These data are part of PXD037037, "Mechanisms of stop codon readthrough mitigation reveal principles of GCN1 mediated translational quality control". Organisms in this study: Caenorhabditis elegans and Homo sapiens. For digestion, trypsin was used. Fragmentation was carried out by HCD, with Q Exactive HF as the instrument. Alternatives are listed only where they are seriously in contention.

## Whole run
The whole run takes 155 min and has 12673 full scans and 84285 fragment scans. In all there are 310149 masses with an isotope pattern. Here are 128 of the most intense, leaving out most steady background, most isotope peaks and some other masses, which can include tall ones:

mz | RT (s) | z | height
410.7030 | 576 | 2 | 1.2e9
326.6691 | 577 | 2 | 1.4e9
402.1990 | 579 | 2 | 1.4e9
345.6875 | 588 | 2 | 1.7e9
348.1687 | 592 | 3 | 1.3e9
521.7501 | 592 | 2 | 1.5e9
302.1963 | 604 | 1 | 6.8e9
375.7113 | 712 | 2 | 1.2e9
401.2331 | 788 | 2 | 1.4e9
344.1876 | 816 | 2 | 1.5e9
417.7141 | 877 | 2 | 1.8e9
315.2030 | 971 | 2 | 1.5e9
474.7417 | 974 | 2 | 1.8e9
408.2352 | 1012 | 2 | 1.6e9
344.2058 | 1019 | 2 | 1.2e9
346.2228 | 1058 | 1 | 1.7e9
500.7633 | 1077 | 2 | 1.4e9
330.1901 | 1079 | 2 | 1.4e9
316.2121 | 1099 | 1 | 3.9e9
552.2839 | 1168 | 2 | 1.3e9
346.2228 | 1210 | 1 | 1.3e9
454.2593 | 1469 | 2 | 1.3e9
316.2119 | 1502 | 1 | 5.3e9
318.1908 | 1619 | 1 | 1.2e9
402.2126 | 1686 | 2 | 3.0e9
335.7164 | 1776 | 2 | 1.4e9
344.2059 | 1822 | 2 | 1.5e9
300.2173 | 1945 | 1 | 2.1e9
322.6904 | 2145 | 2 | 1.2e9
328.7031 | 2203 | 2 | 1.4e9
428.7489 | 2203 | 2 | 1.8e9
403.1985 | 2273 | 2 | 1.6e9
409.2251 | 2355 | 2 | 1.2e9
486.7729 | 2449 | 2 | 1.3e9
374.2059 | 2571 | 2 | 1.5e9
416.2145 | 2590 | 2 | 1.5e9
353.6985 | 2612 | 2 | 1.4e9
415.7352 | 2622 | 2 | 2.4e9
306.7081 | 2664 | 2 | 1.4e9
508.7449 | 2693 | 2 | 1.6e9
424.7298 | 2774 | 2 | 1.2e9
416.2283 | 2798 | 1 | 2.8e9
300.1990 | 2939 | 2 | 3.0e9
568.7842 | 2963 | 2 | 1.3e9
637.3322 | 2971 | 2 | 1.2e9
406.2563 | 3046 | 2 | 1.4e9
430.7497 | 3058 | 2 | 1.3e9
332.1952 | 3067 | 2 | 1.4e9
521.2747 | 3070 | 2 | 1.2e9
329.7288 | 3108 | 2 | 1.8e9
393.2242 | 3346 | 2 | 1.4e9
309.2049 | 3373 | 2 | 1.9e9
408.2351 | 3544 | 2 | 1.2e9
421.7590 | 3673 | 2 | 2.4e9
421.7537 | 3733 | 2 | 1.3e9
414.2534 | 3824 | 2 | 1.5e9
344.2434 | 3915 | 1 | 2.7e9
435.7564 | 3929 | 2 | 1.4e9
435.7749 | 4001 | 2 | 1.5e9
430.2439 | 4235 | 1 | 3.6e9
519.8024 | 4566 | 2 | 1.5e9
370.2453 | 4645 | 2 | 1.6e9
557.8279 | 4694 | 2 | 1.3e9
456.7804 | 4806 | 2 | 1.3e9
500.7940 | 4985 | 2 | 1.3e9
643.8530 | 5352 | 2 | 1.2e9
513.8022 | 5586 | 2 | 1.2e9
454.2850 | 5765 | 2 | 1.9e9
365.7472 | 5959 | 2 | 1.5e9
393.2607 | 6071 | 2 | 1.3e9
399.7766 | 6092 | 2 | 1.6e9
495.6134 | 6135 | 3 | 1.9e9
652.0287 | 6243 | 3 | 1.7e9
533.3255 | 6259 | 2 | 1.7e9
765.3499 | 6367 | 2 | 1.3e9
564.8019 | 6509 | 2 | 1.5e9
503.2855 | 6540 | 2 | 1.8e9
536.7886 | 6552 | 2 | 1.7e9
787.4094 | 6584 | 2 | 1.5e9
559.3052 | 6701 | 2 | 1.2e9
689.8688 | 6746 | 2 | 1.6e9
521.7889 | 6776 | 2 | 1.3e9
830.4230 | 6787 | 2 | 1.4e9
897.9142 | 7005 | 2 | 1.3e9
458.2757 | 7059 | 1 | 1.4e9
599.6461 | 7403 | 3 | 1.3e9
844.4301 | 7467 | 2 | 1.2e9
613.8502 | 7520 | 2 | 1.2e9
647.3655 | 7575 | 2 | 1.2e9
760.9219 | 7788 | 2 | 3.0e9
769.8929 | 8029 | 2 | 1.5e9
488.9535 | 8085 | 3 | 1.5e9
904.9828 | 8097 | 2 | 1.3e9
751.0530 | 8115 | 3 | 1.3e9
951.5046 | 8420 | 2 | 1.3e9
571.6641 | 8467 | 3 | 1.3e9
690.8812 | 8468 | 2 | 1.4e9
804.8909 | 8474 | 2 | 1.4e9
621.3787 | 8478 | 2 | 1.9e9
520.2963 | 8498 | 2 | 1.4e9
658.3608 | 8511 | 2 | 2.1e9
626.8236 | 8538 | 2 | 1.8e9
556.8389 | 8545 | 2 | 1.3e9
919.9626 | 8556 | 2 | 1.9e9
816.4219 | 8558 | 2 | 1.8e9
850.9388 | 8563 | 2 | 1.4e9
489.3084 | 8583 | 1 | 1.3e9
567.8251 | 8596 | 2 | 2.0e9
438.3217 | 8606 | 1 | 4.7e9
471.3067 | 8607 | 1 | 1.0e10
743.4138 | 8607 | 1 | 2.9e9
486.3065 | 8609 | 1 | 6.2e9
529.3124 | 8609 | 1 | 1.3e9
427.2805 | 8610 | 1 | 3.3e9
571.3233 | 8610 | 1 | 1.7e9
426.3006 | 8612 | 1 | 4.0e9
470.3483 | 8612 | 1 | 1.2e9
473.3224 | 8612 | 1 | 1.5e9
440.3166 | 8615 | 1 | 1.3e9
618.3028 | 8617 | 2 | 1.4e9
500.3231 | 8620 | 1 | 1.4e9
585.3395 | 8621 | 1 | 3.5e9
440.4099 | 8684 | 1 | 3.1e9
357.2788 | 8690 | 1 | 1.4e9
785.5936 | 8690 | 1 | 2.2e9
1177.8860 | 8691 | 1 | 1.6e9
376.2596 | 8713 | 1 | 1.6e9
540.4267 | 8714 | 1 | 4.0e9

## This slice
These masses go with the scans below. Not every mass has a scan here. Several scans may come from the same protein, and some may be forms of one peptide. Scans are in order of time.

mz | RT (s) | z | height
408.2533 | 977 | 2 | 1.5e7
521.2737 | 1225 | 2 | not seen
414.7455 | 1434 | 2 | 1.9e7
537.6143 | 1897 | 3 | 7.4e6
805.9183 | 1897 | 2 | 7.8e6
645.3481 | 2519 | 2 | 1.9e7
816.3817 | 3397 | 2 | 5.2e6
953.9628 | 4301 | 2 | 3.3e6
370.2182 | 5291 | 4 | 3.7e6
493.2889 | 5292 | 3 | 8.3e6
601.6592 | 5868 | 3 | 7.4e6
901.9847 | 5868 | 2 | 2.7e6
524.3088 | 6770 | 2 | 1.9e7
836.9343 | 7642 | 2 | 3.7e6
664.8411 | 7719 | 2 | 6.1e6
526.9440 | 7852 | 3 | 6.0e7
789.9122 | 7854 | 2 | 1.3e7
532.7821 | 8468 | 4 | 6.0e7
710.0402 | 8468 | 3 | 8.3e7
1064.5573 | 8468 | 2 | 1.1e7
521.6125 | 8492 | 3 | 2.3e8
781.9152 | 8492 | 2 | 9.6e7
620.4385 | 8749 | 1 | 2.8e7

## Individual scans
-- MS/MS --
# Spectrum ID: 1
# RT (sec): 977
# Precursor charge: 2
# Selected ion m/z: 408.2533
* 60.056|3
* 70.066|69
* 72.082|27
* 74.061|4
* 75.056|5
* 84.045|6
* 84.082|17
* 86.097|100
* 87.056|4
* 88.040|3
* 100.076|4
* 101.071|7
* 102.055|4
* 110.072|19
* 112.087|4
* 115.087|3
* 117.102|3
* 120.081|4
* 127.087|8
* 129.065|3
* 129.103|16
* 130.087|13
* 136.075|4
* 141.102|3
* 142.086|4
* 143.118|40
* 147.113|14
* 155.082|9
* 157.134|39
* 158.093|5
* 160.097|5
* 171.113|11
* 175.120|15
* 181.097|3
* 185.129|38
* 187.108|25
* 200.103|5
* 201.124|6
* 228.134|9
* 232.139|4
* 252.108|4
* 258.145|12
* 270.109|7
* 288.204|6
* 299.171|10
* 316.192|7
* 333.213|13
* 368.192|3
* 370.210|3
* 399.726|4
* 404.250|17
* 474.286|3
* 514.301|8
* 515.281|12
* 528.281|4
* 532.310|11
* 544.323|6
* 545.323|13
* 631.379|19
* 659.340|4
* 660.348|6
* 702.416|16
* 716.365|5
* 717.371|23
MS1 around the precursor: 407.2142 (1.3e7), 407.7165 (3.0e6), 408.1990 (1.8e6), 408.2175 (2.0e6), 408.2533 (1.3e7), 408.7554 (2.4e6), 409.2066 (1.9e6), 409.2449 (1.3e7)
Matched peaks: y1 (147.113), y2 (333.213), y3 (404.250), y4 (532.310), y5 (631.379), y5^2+ (316.192), y6 (702.416), b2 (185.129), y1-H2O (129.103), y1-NH3 (130.087), y4-H2O (514.301), y4-NH3 (515.281), y4-NH3^2+ (258.145), a2 (157.134), internal AV-CO (143.118), internal AV (171.113), internal QA (200.103), internal VQ (228.134), internal AVQ (299.171), internal AVQA (370.210), V immonium (72.082), Q-NH3 immonium (84.045), K-NH3 immonium (84.082), L/I immonium (86.097), Q immonium (101.071)
Best match: LAVQAK[Carboxymethyl]K
Reliability: favoured, 75%

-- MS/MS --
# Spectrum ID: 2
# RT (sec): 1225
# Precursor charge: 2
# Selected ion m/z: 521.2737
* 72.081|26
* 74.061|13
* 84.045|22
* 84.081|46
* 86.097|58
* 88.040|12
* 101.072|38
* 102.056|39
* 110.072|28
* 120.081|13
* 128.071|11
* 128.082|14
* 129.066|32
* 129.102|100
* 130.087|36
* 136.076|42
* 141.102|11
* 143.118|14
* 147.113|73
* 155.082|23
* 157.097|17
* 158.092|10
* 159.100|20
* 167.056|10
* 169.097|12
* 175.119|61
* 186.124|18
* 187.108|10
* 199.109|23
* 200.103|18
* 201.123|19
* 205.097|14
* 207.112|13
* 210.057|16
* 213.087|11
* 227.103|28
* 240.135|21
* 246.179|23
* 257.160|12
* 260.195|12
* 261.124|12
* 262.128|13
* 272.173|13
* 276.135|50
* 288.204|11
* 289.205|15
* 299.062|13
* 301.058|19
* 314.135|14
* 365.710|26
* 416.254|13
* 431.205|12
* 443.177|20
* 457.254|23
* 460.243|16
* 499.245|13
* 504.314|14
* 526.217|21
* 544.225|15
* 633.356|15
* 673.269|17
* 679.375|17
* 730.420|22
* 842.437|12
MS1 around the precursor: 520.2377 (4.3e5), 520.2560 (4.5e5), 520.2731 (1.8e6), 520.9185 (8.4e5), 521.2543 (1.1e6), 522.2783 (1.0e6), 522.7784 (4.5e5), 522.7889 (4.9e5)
Matched peaks: y1 (147.113), y5 (679.375), y6 (842.437), b2 (129.066), b3 (200.103), y1-H2O (129.102), y1-NH3 (130.087), a2 (101.072), E-H2O immonium (84.045), K-NH3 immonium (84.081), E immonium (102.056), F immonium (120.081), Y immonium (136.076)
Best match: GAAYFEQKK
Reliability: probable, 95%

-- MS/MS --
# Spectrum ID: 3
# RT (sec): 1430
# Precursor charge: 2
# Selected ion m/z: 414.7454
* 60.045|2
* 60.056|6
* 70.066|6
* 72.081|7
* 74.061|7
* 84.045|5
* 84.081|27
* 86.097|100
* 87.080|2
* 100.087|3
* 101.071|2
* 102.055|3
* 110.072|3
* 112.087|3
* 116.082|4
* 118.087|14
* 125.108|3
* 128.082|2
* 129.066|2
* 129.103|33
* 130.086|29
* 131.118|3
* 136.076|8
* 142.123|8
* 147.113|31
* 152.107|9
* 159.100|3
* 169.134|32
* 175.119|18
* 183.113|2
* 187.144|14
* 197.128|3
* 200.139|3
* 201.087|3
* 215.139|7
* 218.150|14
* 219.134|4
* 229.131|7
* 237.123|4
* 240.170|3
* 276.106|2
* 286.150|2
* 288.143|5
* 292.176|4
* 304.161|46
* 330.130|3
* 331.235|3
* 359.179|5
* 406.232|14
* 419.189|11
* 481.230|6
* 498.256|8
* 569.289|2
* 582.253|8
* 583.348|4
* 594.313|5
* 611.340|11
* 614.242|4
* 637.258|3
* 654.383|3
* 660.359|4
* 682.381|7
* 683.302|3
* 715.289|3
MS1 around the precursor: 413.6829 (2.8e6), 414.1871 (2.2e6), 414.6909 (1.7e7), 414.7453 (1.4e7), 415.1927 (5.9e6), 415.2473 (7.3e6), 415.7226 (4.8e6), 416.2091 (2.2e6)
Matched peaks: none made
Best match: unassigned

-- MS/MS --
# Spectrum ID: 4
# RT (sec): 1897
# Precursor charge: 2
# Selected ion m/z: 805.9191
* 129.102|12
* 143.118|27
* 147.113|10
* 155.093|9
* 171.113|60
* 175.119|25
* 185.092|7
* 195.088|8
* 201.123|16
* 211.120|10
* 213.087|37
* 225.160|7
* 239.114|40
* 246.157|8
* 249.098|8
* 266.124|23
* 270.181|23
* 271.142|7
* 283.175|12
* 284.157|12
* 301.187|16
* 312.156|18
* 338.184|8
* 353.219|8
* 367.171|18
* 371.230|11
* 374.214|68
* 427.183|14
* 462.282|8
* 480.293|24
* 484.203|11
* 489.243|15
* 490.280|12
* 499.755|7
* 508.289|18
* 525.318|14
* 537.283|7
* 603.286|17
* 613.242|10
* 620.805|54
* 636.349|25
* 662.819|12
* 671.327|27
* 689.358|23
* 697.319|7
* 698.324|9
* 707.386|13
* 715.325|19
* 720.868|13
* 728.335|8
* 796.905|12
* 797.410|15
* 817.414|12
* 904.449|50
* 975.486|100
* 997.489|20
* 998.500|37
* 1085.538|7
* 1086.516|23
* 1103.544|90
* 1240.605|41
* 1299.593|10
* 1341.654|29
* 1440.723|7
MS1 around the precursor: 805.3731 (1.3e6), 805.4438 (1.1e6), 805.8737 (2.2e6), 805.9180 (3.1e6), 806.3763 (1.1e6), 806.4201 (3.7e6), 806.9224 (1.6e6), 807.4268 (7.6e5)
Matched peaks: y1 (175.119), y2 (246.157), y3 (374.214), y4 (489.243), y6 (689.358), y7 (817.414), y8 (904.449), y9 (975.486), y10 (1103.544), y11 (1240.605), y11^2+ (620.805), y12 (1341.654), y12^2+ (671.327), y13 (1440.723), y13^2+ (720.868), b2 (171.113), b3 (270.181), b4 (371.230), b5 (508.289), b6 (636.349), b7 (707.386), y10-H2O (1085.538), y10-NH3 (1086.516), y12-NH3^2+ (662.819), b4-H2O (353.219), b5-H2O (490.280), a2 (143.118), a5 (480.293), precursor-H2O^2+ (796.905), precursor-NH3^2+ (797.410), internal VT (201.123), internal TH-CO (211.120), internal TH (239.114), internal HQ (266.124), internal VTH (338.184), internal THQ (367.171)
Best match: AVVTHQASQSIDQAR
Reliability: secure, 99%

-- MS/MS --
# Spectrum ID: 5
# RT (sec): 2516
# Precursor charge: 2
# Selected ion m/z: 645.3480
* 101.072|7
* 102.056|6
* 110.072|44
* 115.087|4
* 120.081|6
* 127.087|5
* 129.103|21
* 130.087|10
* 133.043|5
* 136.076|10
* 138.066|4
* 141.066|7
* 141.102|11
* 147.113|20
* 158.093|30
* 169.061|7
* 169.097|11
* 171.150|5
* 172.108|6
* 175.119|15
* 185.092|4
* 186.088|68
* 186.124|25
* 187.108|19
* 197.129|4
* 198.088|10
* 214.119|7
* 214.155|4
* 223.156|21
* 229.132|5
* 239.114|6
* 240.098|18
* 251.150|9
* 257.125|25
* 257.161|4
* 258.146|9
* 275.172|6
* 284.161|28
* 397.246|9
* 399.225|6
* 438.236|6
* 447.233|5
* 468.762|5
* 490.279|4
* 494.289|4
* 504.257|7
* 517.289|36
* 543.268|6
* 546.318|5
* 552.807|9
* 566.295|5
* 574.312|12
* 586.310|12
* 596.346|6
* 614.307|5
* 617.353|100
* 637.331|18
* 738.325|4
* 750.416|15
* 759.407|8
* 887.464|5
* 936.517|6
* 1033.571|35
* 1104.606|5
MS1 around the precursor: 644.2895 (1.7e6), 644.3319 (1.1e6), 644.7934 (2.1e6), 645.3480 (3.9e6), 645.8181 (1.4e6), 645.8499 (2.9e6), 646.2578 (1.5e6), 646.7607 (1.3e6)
Matched peaks: y1 (147.113), y2 (275.172), y3 (438.236), y4 (566.295), y5 (637.331), y6 (750.416), y7 (936.517), y7^2+ (468.762), y8 (1033.571), y8^2+ (517.289), y9 (1104.606), y9^2+ (552.807), b2 (186.088), b3 (257.125), y1-H2O (129.103), y1-NH3 (130.087), y2-H2O (257.161), y2-NH3 (258.146), b2-NH3 (169.061), b3-H2O (239.114), b3-NH3 (240.098), a2 (158.093), a3 (229.132), internal AP-CO (141.102), internal AP (169.097), internal PK[Carboxymethyl] (284.161), internal PK[Carboxymethyl]I (397.246), internal PK[Carboxymethyl]IAQ (596.346), internal PK[Carboxymethyl]IAQY (759.407), Q immonium (101.072), Y immonium (136.076)
Best match: NAAPK[Carboxymethyl]IAQYQK
Reliability: favoured, 75%

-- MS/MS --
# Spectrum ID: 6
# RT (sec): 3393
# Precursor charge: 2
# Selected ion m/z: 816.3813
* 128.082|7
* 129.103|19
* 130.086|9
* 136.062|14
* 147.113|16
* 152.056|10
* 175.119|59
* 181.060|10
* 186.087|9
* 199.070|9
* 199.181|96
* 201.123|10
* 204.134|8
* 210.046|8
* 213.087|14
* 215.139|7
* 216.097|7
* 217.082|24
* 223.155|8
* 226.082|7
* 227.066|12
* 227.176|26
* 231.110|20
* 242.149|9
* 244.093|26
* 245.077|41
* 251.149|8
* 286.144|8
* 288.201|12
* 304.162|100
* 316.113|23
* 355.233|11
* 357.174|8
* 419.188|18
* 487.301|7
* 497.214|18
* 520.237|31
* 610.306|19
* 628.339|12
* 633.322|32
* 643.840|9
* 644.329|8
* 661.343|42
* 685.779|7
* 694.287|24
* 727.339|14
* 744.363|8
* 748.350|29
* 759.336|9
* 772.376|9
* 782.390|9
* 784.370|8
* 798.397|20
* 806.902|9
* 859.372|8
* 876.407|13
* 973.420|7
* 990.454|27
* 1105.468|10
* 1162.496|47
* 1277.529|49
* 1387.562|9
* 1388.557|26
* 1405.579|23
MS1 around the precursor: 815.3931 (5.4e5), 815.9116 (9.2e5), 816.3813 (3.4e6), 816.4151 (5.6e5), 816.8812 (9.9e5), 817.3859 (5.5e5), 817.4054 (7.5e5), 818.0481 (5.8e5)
Matched peaks: y1 (175.119), y2 (304.162), y3 (419.188), y4 (520.237), y5 (633.322), y6 (748.350), y7 (876.407), y8 (990.454), y9 (1105.468), y10 (1162.496), y11 (1277.529), y12 (1405.579), b2 (227.176), b3 (355.233), y7-NH3 (859.372), y8-NH3 (973.420), y12-H2O (1387.562), y12-NH3 (1388.557), y12-H2O^2+ (694.287), a2 (199.181), internal TD-H2O (199.070), internal LT (215.139), internal QD-CO (216.097), internal TD (217.082), internal DE-H2O (227.066), internal IQ (242.149), internal QD (244.093), internal DE (245.077)
Best match: LIQDGDNQDLTDER
Reliability: secure, 99%

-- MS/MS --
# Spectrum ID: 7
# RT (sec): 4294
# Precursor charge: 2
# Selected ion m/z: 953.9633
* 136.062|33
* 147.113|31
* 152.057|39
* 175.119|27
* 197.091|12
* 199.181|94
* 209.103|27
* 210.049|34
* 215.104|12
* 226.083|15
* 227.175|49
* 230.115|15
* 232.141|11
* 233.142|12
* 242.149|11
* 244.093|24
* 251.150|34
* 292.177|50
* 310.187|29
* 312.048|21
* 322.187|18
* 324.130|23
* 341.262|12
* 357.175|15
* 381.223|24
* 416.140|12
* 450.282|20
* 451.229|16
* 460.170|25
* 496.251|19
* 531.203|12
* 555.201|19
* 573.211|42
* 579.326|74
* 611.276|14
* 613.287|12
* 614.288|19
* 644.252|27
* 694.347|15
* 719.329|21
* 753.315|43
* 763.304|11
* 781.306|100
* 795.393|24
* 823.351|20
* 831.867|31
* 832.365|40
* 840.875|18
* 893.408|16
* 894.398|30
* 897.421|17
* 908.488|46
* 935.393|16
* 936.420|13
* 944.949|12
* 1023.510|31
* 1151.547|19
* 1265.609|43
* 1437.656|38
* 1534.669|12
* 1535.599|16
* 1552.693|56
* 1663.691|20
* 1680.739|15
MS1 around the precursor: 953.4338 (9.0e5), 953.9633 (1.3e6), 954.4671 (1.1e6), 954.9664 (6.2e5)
Against scan 6, this peptide measures about 275.16 Da heavier. Recurring here: scan 6's b2. Moved by the same mass: scan 6's y1 to 450.282 (y3 here), y2 to 579.326 (y4 here), y3 to 694.347 (y5 here), y4 to 795.393 (y6 here), y5 to 908.488 (y7 here).
Matched peaks: y1 (147.113), y3 (450.282), y4 (579.326), y5 (694.347), y6 (795.393), y7 (908.488), y8 (1023.510), y9 (1151.547), y10 (1265.609), y12 (1437.656), y12^2+ (719.329), y13 (1552.693), y14 (1680.739), y14^2+ (840.875), y15^2+ (897.421), b2 (227.175), y13-H2O (1534.669), y14-NH3 (1663.691), y14-H2O^2+ (831.867), y14-NH3^2+ (832.365), a2 (199.181), precursor-H2O^2+ (944.949), internal IQ (242.149), internal QD (244.093), internal IQD (357.175), internal QDGD (416.140)
Best match: LIQDGDNQDLTDERFK
Reliability: secure, 99%

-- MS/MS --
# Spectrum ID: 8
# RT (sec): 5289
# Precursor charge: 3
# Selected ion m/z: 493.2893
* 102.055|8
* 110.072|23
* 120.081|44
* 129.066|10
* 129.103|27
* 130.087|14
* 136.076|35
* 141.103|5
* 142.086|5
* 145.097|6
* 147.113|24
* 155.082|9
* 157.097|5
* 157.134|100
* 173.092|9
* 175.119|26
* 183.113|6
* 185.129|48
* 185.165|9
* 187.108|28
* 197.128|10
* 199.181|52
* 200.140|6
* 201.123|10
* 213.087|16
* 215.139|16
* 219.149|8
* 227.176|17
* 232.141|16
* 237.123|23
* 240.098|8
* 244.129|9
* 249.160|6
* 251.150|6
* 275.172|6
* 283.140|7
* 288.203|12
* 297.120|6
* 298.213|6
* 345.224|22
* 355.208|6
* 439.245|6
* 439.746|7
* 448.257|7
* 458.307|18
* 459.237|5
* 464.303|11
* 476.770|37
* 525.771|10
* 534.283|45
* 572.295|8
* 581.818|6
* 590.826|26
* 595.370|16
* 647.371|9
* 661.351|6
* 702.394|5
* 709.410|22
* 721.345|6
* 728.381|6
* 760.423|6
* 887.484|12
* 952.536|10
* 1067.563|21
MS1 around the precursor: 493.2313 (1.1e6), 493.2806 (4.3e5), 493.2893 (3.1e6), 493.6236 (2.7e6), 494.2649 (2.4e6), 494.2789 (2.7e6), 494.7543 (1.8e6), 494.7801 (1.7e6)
Matched peaks: y1 (175.119), y2 (232.141), y3 (345.224), y4 (458.307), y5 (595.370), y6 (709.410), y6^2+ (355.208), y7^2+ (448.257), y8 (952.536), y8^2+ (476.770), y9 (1067.563), y9^2+ (534.283), y10^2+ (590.826), y11^2+ (647.371), b2 (185.129), b3 (298.213), y7-NH3^2+ (439.746), y9-NH3^2+ (525.771), y10-H2O^2+ (581.818), a2 (157.134), internal II-CO (199.181), internal II (227.176), internal GK[Carboxymethyl] (244.129), internal HL (251.150), H immonium (110.072)
Best match: AIIIDGK[Carboxymethyl]NHLLGR
Reliability: favoured, 75%

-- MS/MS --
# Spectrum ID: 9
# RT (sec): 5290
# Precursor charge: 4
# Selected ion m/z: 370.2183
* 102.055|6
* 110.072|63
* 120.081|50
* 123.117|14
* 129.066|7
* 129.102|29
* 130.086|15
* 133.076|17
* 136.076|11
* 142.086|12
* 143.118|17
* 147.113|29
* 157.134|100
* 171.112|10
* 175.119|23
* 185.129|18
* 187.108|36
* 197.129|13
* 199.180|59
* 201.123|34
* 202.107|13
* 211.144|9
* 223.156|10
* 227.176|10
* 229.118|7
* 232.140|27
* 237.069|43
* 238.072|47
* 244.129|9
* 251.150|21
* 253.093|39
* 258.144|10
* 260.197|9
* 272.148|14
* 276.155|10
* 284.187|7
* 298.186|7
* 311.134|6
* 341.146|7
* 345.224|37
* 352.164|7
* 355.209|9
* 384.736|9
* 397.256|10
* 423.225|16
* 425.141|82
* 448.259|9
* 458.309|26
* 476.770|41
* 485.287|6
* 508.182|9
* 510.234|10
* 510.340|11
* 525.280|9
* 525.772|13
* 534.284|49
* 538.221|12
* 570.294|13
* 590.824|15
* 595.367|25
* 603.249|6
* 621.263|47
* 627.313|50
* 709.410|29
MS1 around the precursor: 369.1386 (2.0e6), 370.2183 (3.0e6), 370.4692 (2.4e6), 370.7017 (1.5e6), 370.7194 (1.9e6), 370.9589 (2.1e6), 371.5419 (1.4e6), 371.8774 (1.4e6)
Matched peaks: y1 (175.119), y2 (232.140), y3 (345.224), y4 (458.309), y5 (595.367), y5^2+ (298.186), y6 (709.410), y6^2+ (355.209), y7^2+ (448.259), y8^2+ (476.770), y9^2+ (534.284), y10^2+ (590.824), b2 (185.129), y9-H2O^2+ (525.280), y9-NH3^2+ (525.772), a2 (157.134), H immonium (110.072)
Best match: AIIIDGK[Carboxymethyl]NHLLGR
Reliability: favoured, 75%

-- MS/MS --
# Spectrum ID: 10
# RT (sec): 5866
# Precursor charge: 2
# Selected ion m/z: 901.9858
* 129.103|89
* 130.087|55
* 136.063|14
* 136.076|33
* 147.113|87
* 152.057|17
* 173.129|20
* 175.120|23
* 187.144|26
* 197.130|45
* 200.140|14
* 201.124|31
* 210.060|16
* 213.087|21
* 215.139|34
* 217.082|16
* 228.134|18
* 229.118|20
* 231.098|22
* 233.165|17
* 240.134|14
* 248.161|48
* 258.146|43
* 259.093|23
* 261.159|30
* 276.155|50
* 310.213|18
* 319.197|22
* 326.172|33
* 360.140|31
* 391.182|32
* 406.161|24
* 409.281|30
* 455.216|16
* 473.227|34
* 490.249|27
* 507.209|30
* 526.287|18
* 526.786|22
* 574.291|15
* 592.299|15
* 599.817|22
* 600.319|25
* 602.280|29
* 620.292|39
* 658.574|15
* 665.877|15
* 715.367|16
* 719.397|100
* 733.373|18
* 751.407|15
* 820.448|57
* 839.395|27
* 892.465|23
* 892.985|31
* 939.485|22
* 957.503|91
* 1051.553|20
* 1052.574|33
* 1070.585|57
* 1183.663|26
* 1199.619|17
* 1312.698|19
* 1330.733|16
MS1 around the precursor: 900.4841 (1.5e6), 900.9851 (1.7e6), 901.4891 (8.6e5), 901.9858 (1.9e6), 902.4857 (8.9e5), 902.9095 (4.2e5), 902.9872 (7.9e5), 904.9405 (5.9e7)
Matched peaks: y1 (147.113), y2 (248.161), y3 (319.197), y7 (719.397), y8 (820.448), y9 (957.503), y10 (1070.585), y11 (1183.663), y12 (1330.733), y12^2+ (665.877), b2 (215.139), b4 (473.227), b5 (620.292), b6 (733.373), y1-H2O (129.103), y1-NH3 (130.087), y9-H2O (939.485), y10-H2O (1052.574), y10-H2O^2+ (526.786), b2-H2O (197.130), b3-H2O (326.172), b4-H2O (455.216), b5-H2O (602.280), b6-H2O (715.367), a2 (187.144), a5 (592.299), precursor-H2O^2+ (892.985), internal TE-H2O (213.087), internal TE (231.098), internal FI-CO (233.165), internal EE (259.093), internal FI (261.159), internal TEE (360.140), internal EEF (406.161), internal TEEF (507.209)
Best match: LTEEFIIHTPTTTATK
Reliability: secure, 99%

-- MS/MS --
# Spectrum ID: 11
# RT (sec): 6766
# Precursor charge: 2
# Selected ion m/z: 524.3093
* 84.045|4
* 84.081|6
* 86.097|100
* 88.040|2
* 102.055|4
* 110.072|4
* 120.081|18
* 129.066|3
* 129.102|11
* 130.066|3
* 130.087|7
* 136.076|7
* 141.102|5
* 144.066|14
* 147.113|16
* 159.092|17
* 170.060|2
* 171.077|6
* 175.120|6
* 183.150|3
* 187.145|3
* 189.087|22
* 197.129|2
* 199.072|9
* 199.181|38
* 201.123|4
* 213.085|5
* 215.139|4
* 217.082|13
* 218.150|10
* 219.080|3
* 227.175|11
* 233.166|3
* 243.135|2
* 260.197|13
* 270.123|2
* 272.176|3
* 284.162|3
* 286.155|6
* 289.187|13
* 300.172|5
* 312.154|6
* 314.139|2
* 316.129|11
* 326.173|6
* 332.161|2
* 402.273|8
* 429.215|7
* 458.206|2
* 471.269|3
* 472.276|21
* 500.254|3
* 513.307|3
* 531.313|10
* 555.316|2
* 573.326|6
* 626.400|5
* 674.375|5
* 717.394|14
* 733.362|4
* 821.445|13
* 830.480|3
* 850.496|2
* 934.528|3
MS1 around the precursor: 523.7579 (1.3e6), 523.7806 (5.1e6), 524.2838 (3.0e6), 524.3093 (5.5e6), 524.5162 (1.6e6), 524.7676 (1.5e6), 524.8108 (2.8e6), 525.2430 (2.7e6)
Matched peaks: y1 (147.113), y2 (260.197), y4 (472.276), y5 (573.326), y6 (674.375), y7 (821.445), y8 (934.528), b2 (227.175), y1-H2O (129.102), y1-NH3 (130.087), y5-H2O (555.316), a2 (199.181), internal PD (213.085), internal PDL (326.173), K-NH3 immonium (84.081), L/I immonium (86.097), D immonium (88.040), F immonium (120.081)
Best match: ILFTTPDLK
Reliability: secure, 98%

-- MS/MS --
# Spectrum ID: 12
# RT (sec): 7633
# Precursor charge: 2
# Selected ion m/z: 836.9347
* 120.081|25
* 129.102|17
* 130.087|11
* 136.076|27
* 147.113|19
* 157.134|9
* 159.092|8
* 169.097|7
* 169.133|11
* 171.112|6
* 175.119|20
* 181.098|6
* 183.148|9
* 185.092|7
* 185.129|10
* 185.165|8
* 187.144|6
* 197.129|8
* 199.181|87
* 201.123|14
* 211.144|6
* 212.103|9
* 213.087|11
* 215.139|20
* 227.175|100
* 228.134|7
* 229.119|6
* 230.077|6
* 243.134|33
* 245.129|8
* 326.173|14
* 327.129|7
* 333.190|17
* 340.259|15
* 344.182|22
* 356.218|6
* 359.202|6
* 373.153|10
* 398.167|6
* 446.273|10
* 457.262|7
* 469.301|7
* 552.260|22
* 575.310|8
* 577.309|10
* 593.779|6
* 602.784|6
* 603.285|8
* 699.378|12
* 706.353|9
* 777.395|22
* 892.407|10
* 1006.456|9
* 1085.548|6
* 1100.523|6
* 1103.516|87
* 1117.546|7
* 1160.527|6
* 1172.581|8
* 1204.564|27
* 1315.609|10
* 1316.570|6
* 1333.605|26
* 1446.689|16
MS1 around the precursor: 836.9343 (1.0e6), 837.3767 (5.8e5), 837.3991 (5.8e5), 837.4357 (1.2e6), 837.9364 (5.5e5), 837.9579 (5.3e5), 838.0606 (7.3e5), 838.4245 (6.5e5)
Matched peaks: y1 (175.119), y3 (333.190), y4 (446.273), y5 (575.310), y6 (706.353), y7 (777.395), y8 (892.407), y9 (1006.456), y10 (1103.516), y10^2+ (552.260), y11 (1204.564), y11^2+ (602.784), y12 (1333.605), y13 (1446.689), b2 (227.175), b3 (340.259), b4 (469.301), y2-NH3 (245.129), y11-H2O^2+ (593.779), y12-H2O (1315.609), y12-NH3 (1316.570), a2 (199.181), internal IA-CO (157.134), internal IA (185.129), internal PN (212.103), internal IE-CO (215.139), internal ND (230.077), internal IE (243.134), internal IET-H2O (326.173), internal PND (327.129), internal IET (344.182), internal IIE (356.218), internal PNDA (398.167), y11^2+ isotope (603.285)
Best match: LIIETPNDAMEIASR
Reliability: secure, 99%

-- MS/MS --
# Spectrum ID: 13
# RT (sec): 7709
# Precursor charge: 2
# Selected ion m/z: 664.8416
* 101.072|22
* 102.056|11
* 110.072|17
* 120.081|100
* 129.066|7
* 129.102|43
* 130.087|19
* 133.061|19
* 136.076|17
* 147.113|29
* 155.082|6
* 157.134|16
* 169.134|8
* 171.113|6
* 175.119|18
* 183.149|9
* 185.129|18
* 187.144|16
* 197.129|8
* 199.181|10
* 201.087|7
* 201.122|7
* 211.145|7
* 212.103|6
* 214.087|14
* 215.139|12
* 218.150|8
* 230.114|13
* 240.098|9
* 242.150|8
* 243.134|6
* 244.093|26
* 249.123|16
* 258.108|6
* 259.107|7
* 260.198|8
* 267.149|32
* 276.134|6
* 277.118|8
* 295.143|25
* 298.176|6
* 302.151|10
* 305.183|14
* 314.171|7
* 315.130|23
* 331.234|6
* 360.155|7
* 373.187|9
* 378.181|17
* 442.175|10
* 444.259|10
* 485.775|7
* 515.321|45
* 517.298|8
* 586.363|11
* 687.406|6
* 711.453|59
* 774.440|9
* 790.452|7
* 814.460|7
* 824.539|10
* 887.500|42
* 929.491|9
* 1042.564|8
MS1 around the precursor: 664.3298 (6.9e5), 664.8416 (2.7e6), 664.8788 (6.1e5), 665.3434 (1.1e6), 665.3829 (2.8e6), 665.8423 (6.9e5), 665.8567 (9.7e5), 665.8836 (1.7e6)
Matched peaks: y1 (147.113), y2 (218.150), y3 (305.183), y5 (515.321), y6 (586.363), y8 (790.452), y9 (887.500), y9^2+ (444.259), b2 (295.143), b3 (442.175), y1-H2O (129.102), y1-NH3 (130.087), y2-NH3 (201.122), b3-CH4SO (378.181), a2 (267.149), internal GFA (276.134), internal PLS (298.176), internal PGF (302.151), internal PGFA (373.187), F immonium (120.081)
Best match: FFM[Oxidation]PGFAPLSAK
Reliability: secure, 99%

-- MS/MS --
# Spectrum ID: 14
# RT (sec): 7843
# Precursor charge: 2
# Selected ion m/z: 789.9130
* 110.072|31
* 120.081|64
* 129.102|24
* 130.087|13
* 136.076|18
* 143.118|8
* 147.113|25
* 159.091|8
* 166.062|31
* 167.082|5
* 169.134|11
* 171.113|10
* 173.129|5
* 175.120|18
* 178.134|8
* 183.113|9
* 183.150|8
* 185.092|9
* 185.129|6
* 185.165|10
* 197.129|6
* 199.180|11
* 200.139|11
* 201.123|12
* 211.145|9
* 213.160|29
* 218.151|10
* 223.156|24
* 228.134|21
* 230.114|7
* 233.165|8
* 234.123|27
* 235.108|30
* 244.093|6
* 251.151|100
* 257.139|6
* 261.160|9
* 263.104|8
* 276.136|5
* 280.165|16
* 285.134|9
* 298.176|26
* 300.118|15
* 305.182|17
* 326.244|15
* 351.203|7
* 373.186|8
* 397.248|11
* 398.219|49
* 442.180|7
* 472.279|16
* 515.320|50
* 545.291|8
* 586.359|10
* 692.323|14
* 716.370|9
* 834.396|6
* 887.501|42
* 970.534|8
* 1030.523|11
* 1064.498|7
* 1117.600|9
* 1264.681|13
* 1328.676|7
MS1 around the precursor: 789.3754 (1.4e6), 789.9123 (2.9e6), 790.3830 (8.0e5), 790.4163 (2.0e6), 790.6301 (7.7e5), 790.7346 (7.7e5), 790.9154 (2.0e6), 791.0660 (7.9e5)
Against scan 13, this peptide measures about 250.14 Da heavier. Recurring here: that scan's y1, y2, y3, y5, y6 and y9. Moved by the same mass: that scan's b2 to 545.291 (b4 here), b3 to 692.323 (b5 here).
Matched peaks: y1 (147.113), y2 (218.151), y3 (305.182), y5 (515.320), y6 (586.359), y9 (887.501), y12 (1328.676), b2 (251.151), b3 (398.219), b4 (545.291), b5 (692.323), b9 (1064.498), y1-H2O (129.102), y1-NH3 (130.087), y2-H2O (200.139), y2-NH3 (201.123), y10-CH4SO (970.534), y11-CH4SO (1117.600), y12-CH4SO (1264.681), a2 (223.156), internal PL-CO (183.150), internal PL (211.145), internal HF-CO (257.139), internal GFA (276.136), internal PLS-H2O (280.165), internal HF (285.134), internal PLS (298.176), internal PGFA (373.186), internal FFM[Oxidation] (442.180), H immonium (110.072), F immonium (120.081)
Best match: LHFFM[Oxidation]PGFAPLSAK
Reliability: secure, 99%

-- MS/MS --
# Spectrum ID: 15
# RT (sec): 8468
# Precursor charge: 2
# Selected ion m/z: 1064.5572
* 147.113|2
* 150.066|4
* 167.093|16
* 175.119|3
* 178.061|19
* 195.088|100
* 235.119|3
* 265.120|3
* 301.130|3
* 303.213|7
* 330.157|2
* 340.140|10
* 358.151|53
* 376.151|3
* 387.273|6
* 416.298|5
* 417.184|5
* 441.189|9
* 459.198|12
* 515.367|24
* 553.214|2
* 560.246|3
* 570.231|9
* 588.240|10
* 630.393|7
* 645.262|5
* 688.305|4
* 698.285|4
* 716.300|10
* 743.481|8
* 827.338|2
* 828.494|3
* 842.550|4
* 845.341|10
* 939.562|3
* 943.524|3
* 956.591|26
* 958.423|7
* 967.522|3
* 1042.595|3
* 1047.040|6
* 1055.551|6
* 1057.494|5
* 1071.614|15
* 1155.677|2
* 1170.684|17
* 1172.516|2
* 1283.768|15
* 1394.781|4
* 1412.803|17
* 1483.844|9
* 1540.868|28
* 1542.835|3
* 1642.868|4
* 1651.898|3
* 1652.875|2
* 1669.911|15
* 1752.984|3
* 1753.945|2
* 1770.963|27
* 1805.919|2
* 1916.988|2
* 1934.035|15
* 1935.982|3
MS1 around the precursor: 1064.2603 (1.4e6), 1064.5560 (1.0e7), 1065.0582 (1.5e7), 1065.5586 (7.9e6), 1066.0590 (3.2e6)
Matched peaks: y1 (147.113), y2 (303.213), y3 (416.298), y4 (515.367), y5 (630.393), y6 (743.481), y7 (842.550), y8 (956.591), y9 (1071.614), y10 (1170.684), y11 (1283.768), y12 (1412.803), y13 (1483.844), y14 (1540.868), y15 (1669.911), y16 (1770.963), y17 (1934.035), y17^2+ (967.522), b2 (195.088), b3 (358.151), b4 (459.198), b5 (588.240), b6 (645.262), b7 (716.300), b8 (845.341), b9 (958.423), b10 (1057.494), b11 (1172.516), y8-NH3 (939.562), y15-H2O (1651.898), y15-NH3 (1652.875), y16-NH3 (1753.945), y17-NH3 (1916.988), b3-H2O (340.140), b4-H2O (441.189), b5-H2O (570.231), b7-H2O (698.285), b8-H2O (827.338), a2 (167.093), a3 (330.157), a5 (560.246), a7 (688.305), precursor-H2O^2+ (1055.551), internal YT (265.120), internal HY (301.130)
Best match: GHYTEGAELVDNVLDVIRK
Reliability: secure, 99%

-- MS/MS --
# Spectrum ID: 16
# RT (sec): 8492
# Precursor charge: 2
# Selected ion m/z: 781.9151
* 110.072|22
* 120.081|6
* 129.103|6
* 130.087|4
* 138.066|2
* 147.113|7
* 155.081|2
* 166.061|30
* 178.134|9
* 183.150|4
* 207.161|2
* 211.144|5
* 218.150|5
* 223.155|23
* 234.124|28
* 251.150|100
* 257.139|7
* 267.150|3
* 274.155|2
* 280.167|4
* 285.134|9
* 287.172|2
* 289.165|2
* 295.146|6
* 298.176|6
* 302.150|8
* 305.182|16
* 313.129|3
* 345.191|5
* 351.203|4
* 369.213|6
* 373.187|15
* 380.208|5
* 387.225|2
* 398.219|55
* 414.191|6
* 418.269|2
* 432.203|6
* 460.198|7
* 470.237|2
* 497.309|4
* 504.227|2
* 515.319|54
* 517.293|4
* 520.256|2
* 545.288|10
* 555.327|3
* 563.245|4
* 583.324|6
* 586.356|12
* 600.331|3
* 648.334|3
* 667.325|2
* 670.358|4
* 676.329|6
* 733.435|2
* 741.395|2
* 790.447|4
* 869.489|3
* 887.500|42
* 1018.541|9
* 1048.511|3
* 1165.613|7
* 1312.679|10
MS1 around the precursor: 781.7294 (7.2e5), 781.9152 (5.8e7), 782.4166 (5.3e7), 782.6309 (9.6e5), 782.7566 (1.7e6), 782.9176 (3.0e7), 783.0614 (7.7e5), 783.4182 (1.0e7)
Compared with scan 14, this peptide measures about 16.00 Da lighter. Shared peaks include scan 14's b3, b4, y1, y2, y3, y5, y6 and y9. Moved by the same mass: that scan's b5 to 676.329, b9 to 1048.511, y12 to 1312.679.
Matched peaks: y1 (147.113), y2 (218.150), y3 (305.182), y4 (418.269), y5 (515.319), y6 (586.356), y8 (790.447), y9 (887.500), y10 (1018.541), y11 (1165.613), y12 (1312.679), b2 (251.150), b3 (398.219), b4 (545.288), b5 (676.329), b9 (1048.511), y1-H2O (129.103), y1-NH3 (130.087), y3-H2O (287.172), y5-H2O (497.309), y9-H2O (869.489), y12-NH3^2+ (648.334), b3-H2O (380.208), a2 (223.155), a4 (517.293), internal PG (155.081), internal PL-CO (183.150), internal PL (211.144), internal HF-CO (257.139), internal FF-CO (267.150), internal PLS-H2O (280.167), internal HF (285.134), internal FF (295.146), internal PLS (298.176), internal PGF (302.150), internal APLS (369.213), internal PGFA (373.187), internal HFF (432.203), internal HFFM (563.245), internal PGFAPL (583.324), H immonium (110.072), F immonium (120.081)
Best match: LHFFMPGFAPLSAK
Reliability: secure, 99%

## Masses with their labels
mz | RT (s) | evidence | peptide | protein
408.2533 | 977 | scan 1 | LAVQAK[Carboxymethyl]K (uncertain) | rpl-13A, if the peptide is right
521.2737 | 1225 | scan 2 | GAAYFEQKK | rpl-13A
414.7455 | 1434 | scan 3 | unknown | -
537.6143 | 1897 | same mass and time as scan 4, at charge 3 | AVVTHQASQSIDQAR | acox-1.5
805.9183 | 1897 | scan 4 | AVVTHQASQSIDQAR | acox-1.5
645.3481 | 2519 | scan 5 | NAAPK[Carboxymethyl]IAQYQK (uncertain) | rpl-13A, if the peptide is right
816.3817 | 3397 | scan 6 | LIQDGDNQDLTDER | acox-1.5
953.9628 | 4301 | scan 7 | LIQDGDNQDLTDERFK | acox-1.5
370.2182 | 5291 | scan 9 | AIIIDGK[Carboxymethyl]NHLLGR (uncertain) | rpl-13A, if the peptide is right
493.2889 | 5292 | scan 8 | AIIIDGK[Carboxymethyl]NHLLGR (uncertain) | rpl-13A, if the peptide is right
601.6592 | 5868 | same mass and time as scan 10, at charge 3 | LTEEFIIHTPTTTATK | acox-1.5
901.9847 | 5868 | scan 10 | LTEEFIIHTPTTTATK | acox-1.5
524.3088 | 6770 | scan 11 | ILFTTPDLK | aat-9
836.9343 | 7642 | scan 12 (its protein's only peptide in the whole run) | LIIETPNDAMEIASR | tag-321 (rests on one peptide)
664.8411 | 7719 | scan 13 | FFM[Oxidation]PGFAPLSAK | tbb-2
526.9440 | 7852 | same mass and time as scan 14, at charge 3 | LHFFM[Oxidation]PGFAPLSAK | tbb-2
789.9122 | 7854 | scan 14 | LHFFM[Oxidation]PGFAPLSAK | tbb-2
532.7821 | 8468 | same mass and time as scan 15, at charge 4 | GHYTEGAELVDNVLDVIRK | tbb-2
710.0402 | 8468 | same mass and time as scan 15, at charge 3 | GHYTEGAELVDNVLDVIRK | tbb-2
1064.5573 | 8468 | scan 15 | GHYTEGAELVDNVLDVIRK | tbb-2
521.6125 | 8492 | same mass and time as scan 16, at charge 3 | LHFFMPGFAPLSAK | tbb-2
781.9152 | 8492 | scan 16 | LHFFMPGFAPLSAK | tbb-2
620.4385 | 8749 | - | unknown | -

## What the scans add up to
- Scans 4, 6, 7 and 10: 4 peptides of Probable acyl-coenzyme A oxidase acox-1.5 (acox-1.5, P34355). These scans cover residues 6-21, 171-186 and 391-405 of its 659 residues.
- Scans 13, 14, 15 and 16: 3 peptides of Tubulin beta-2 chain (tbb-2, P52275). These scans cover residues 104-122 and 263-276 of its 450 residues.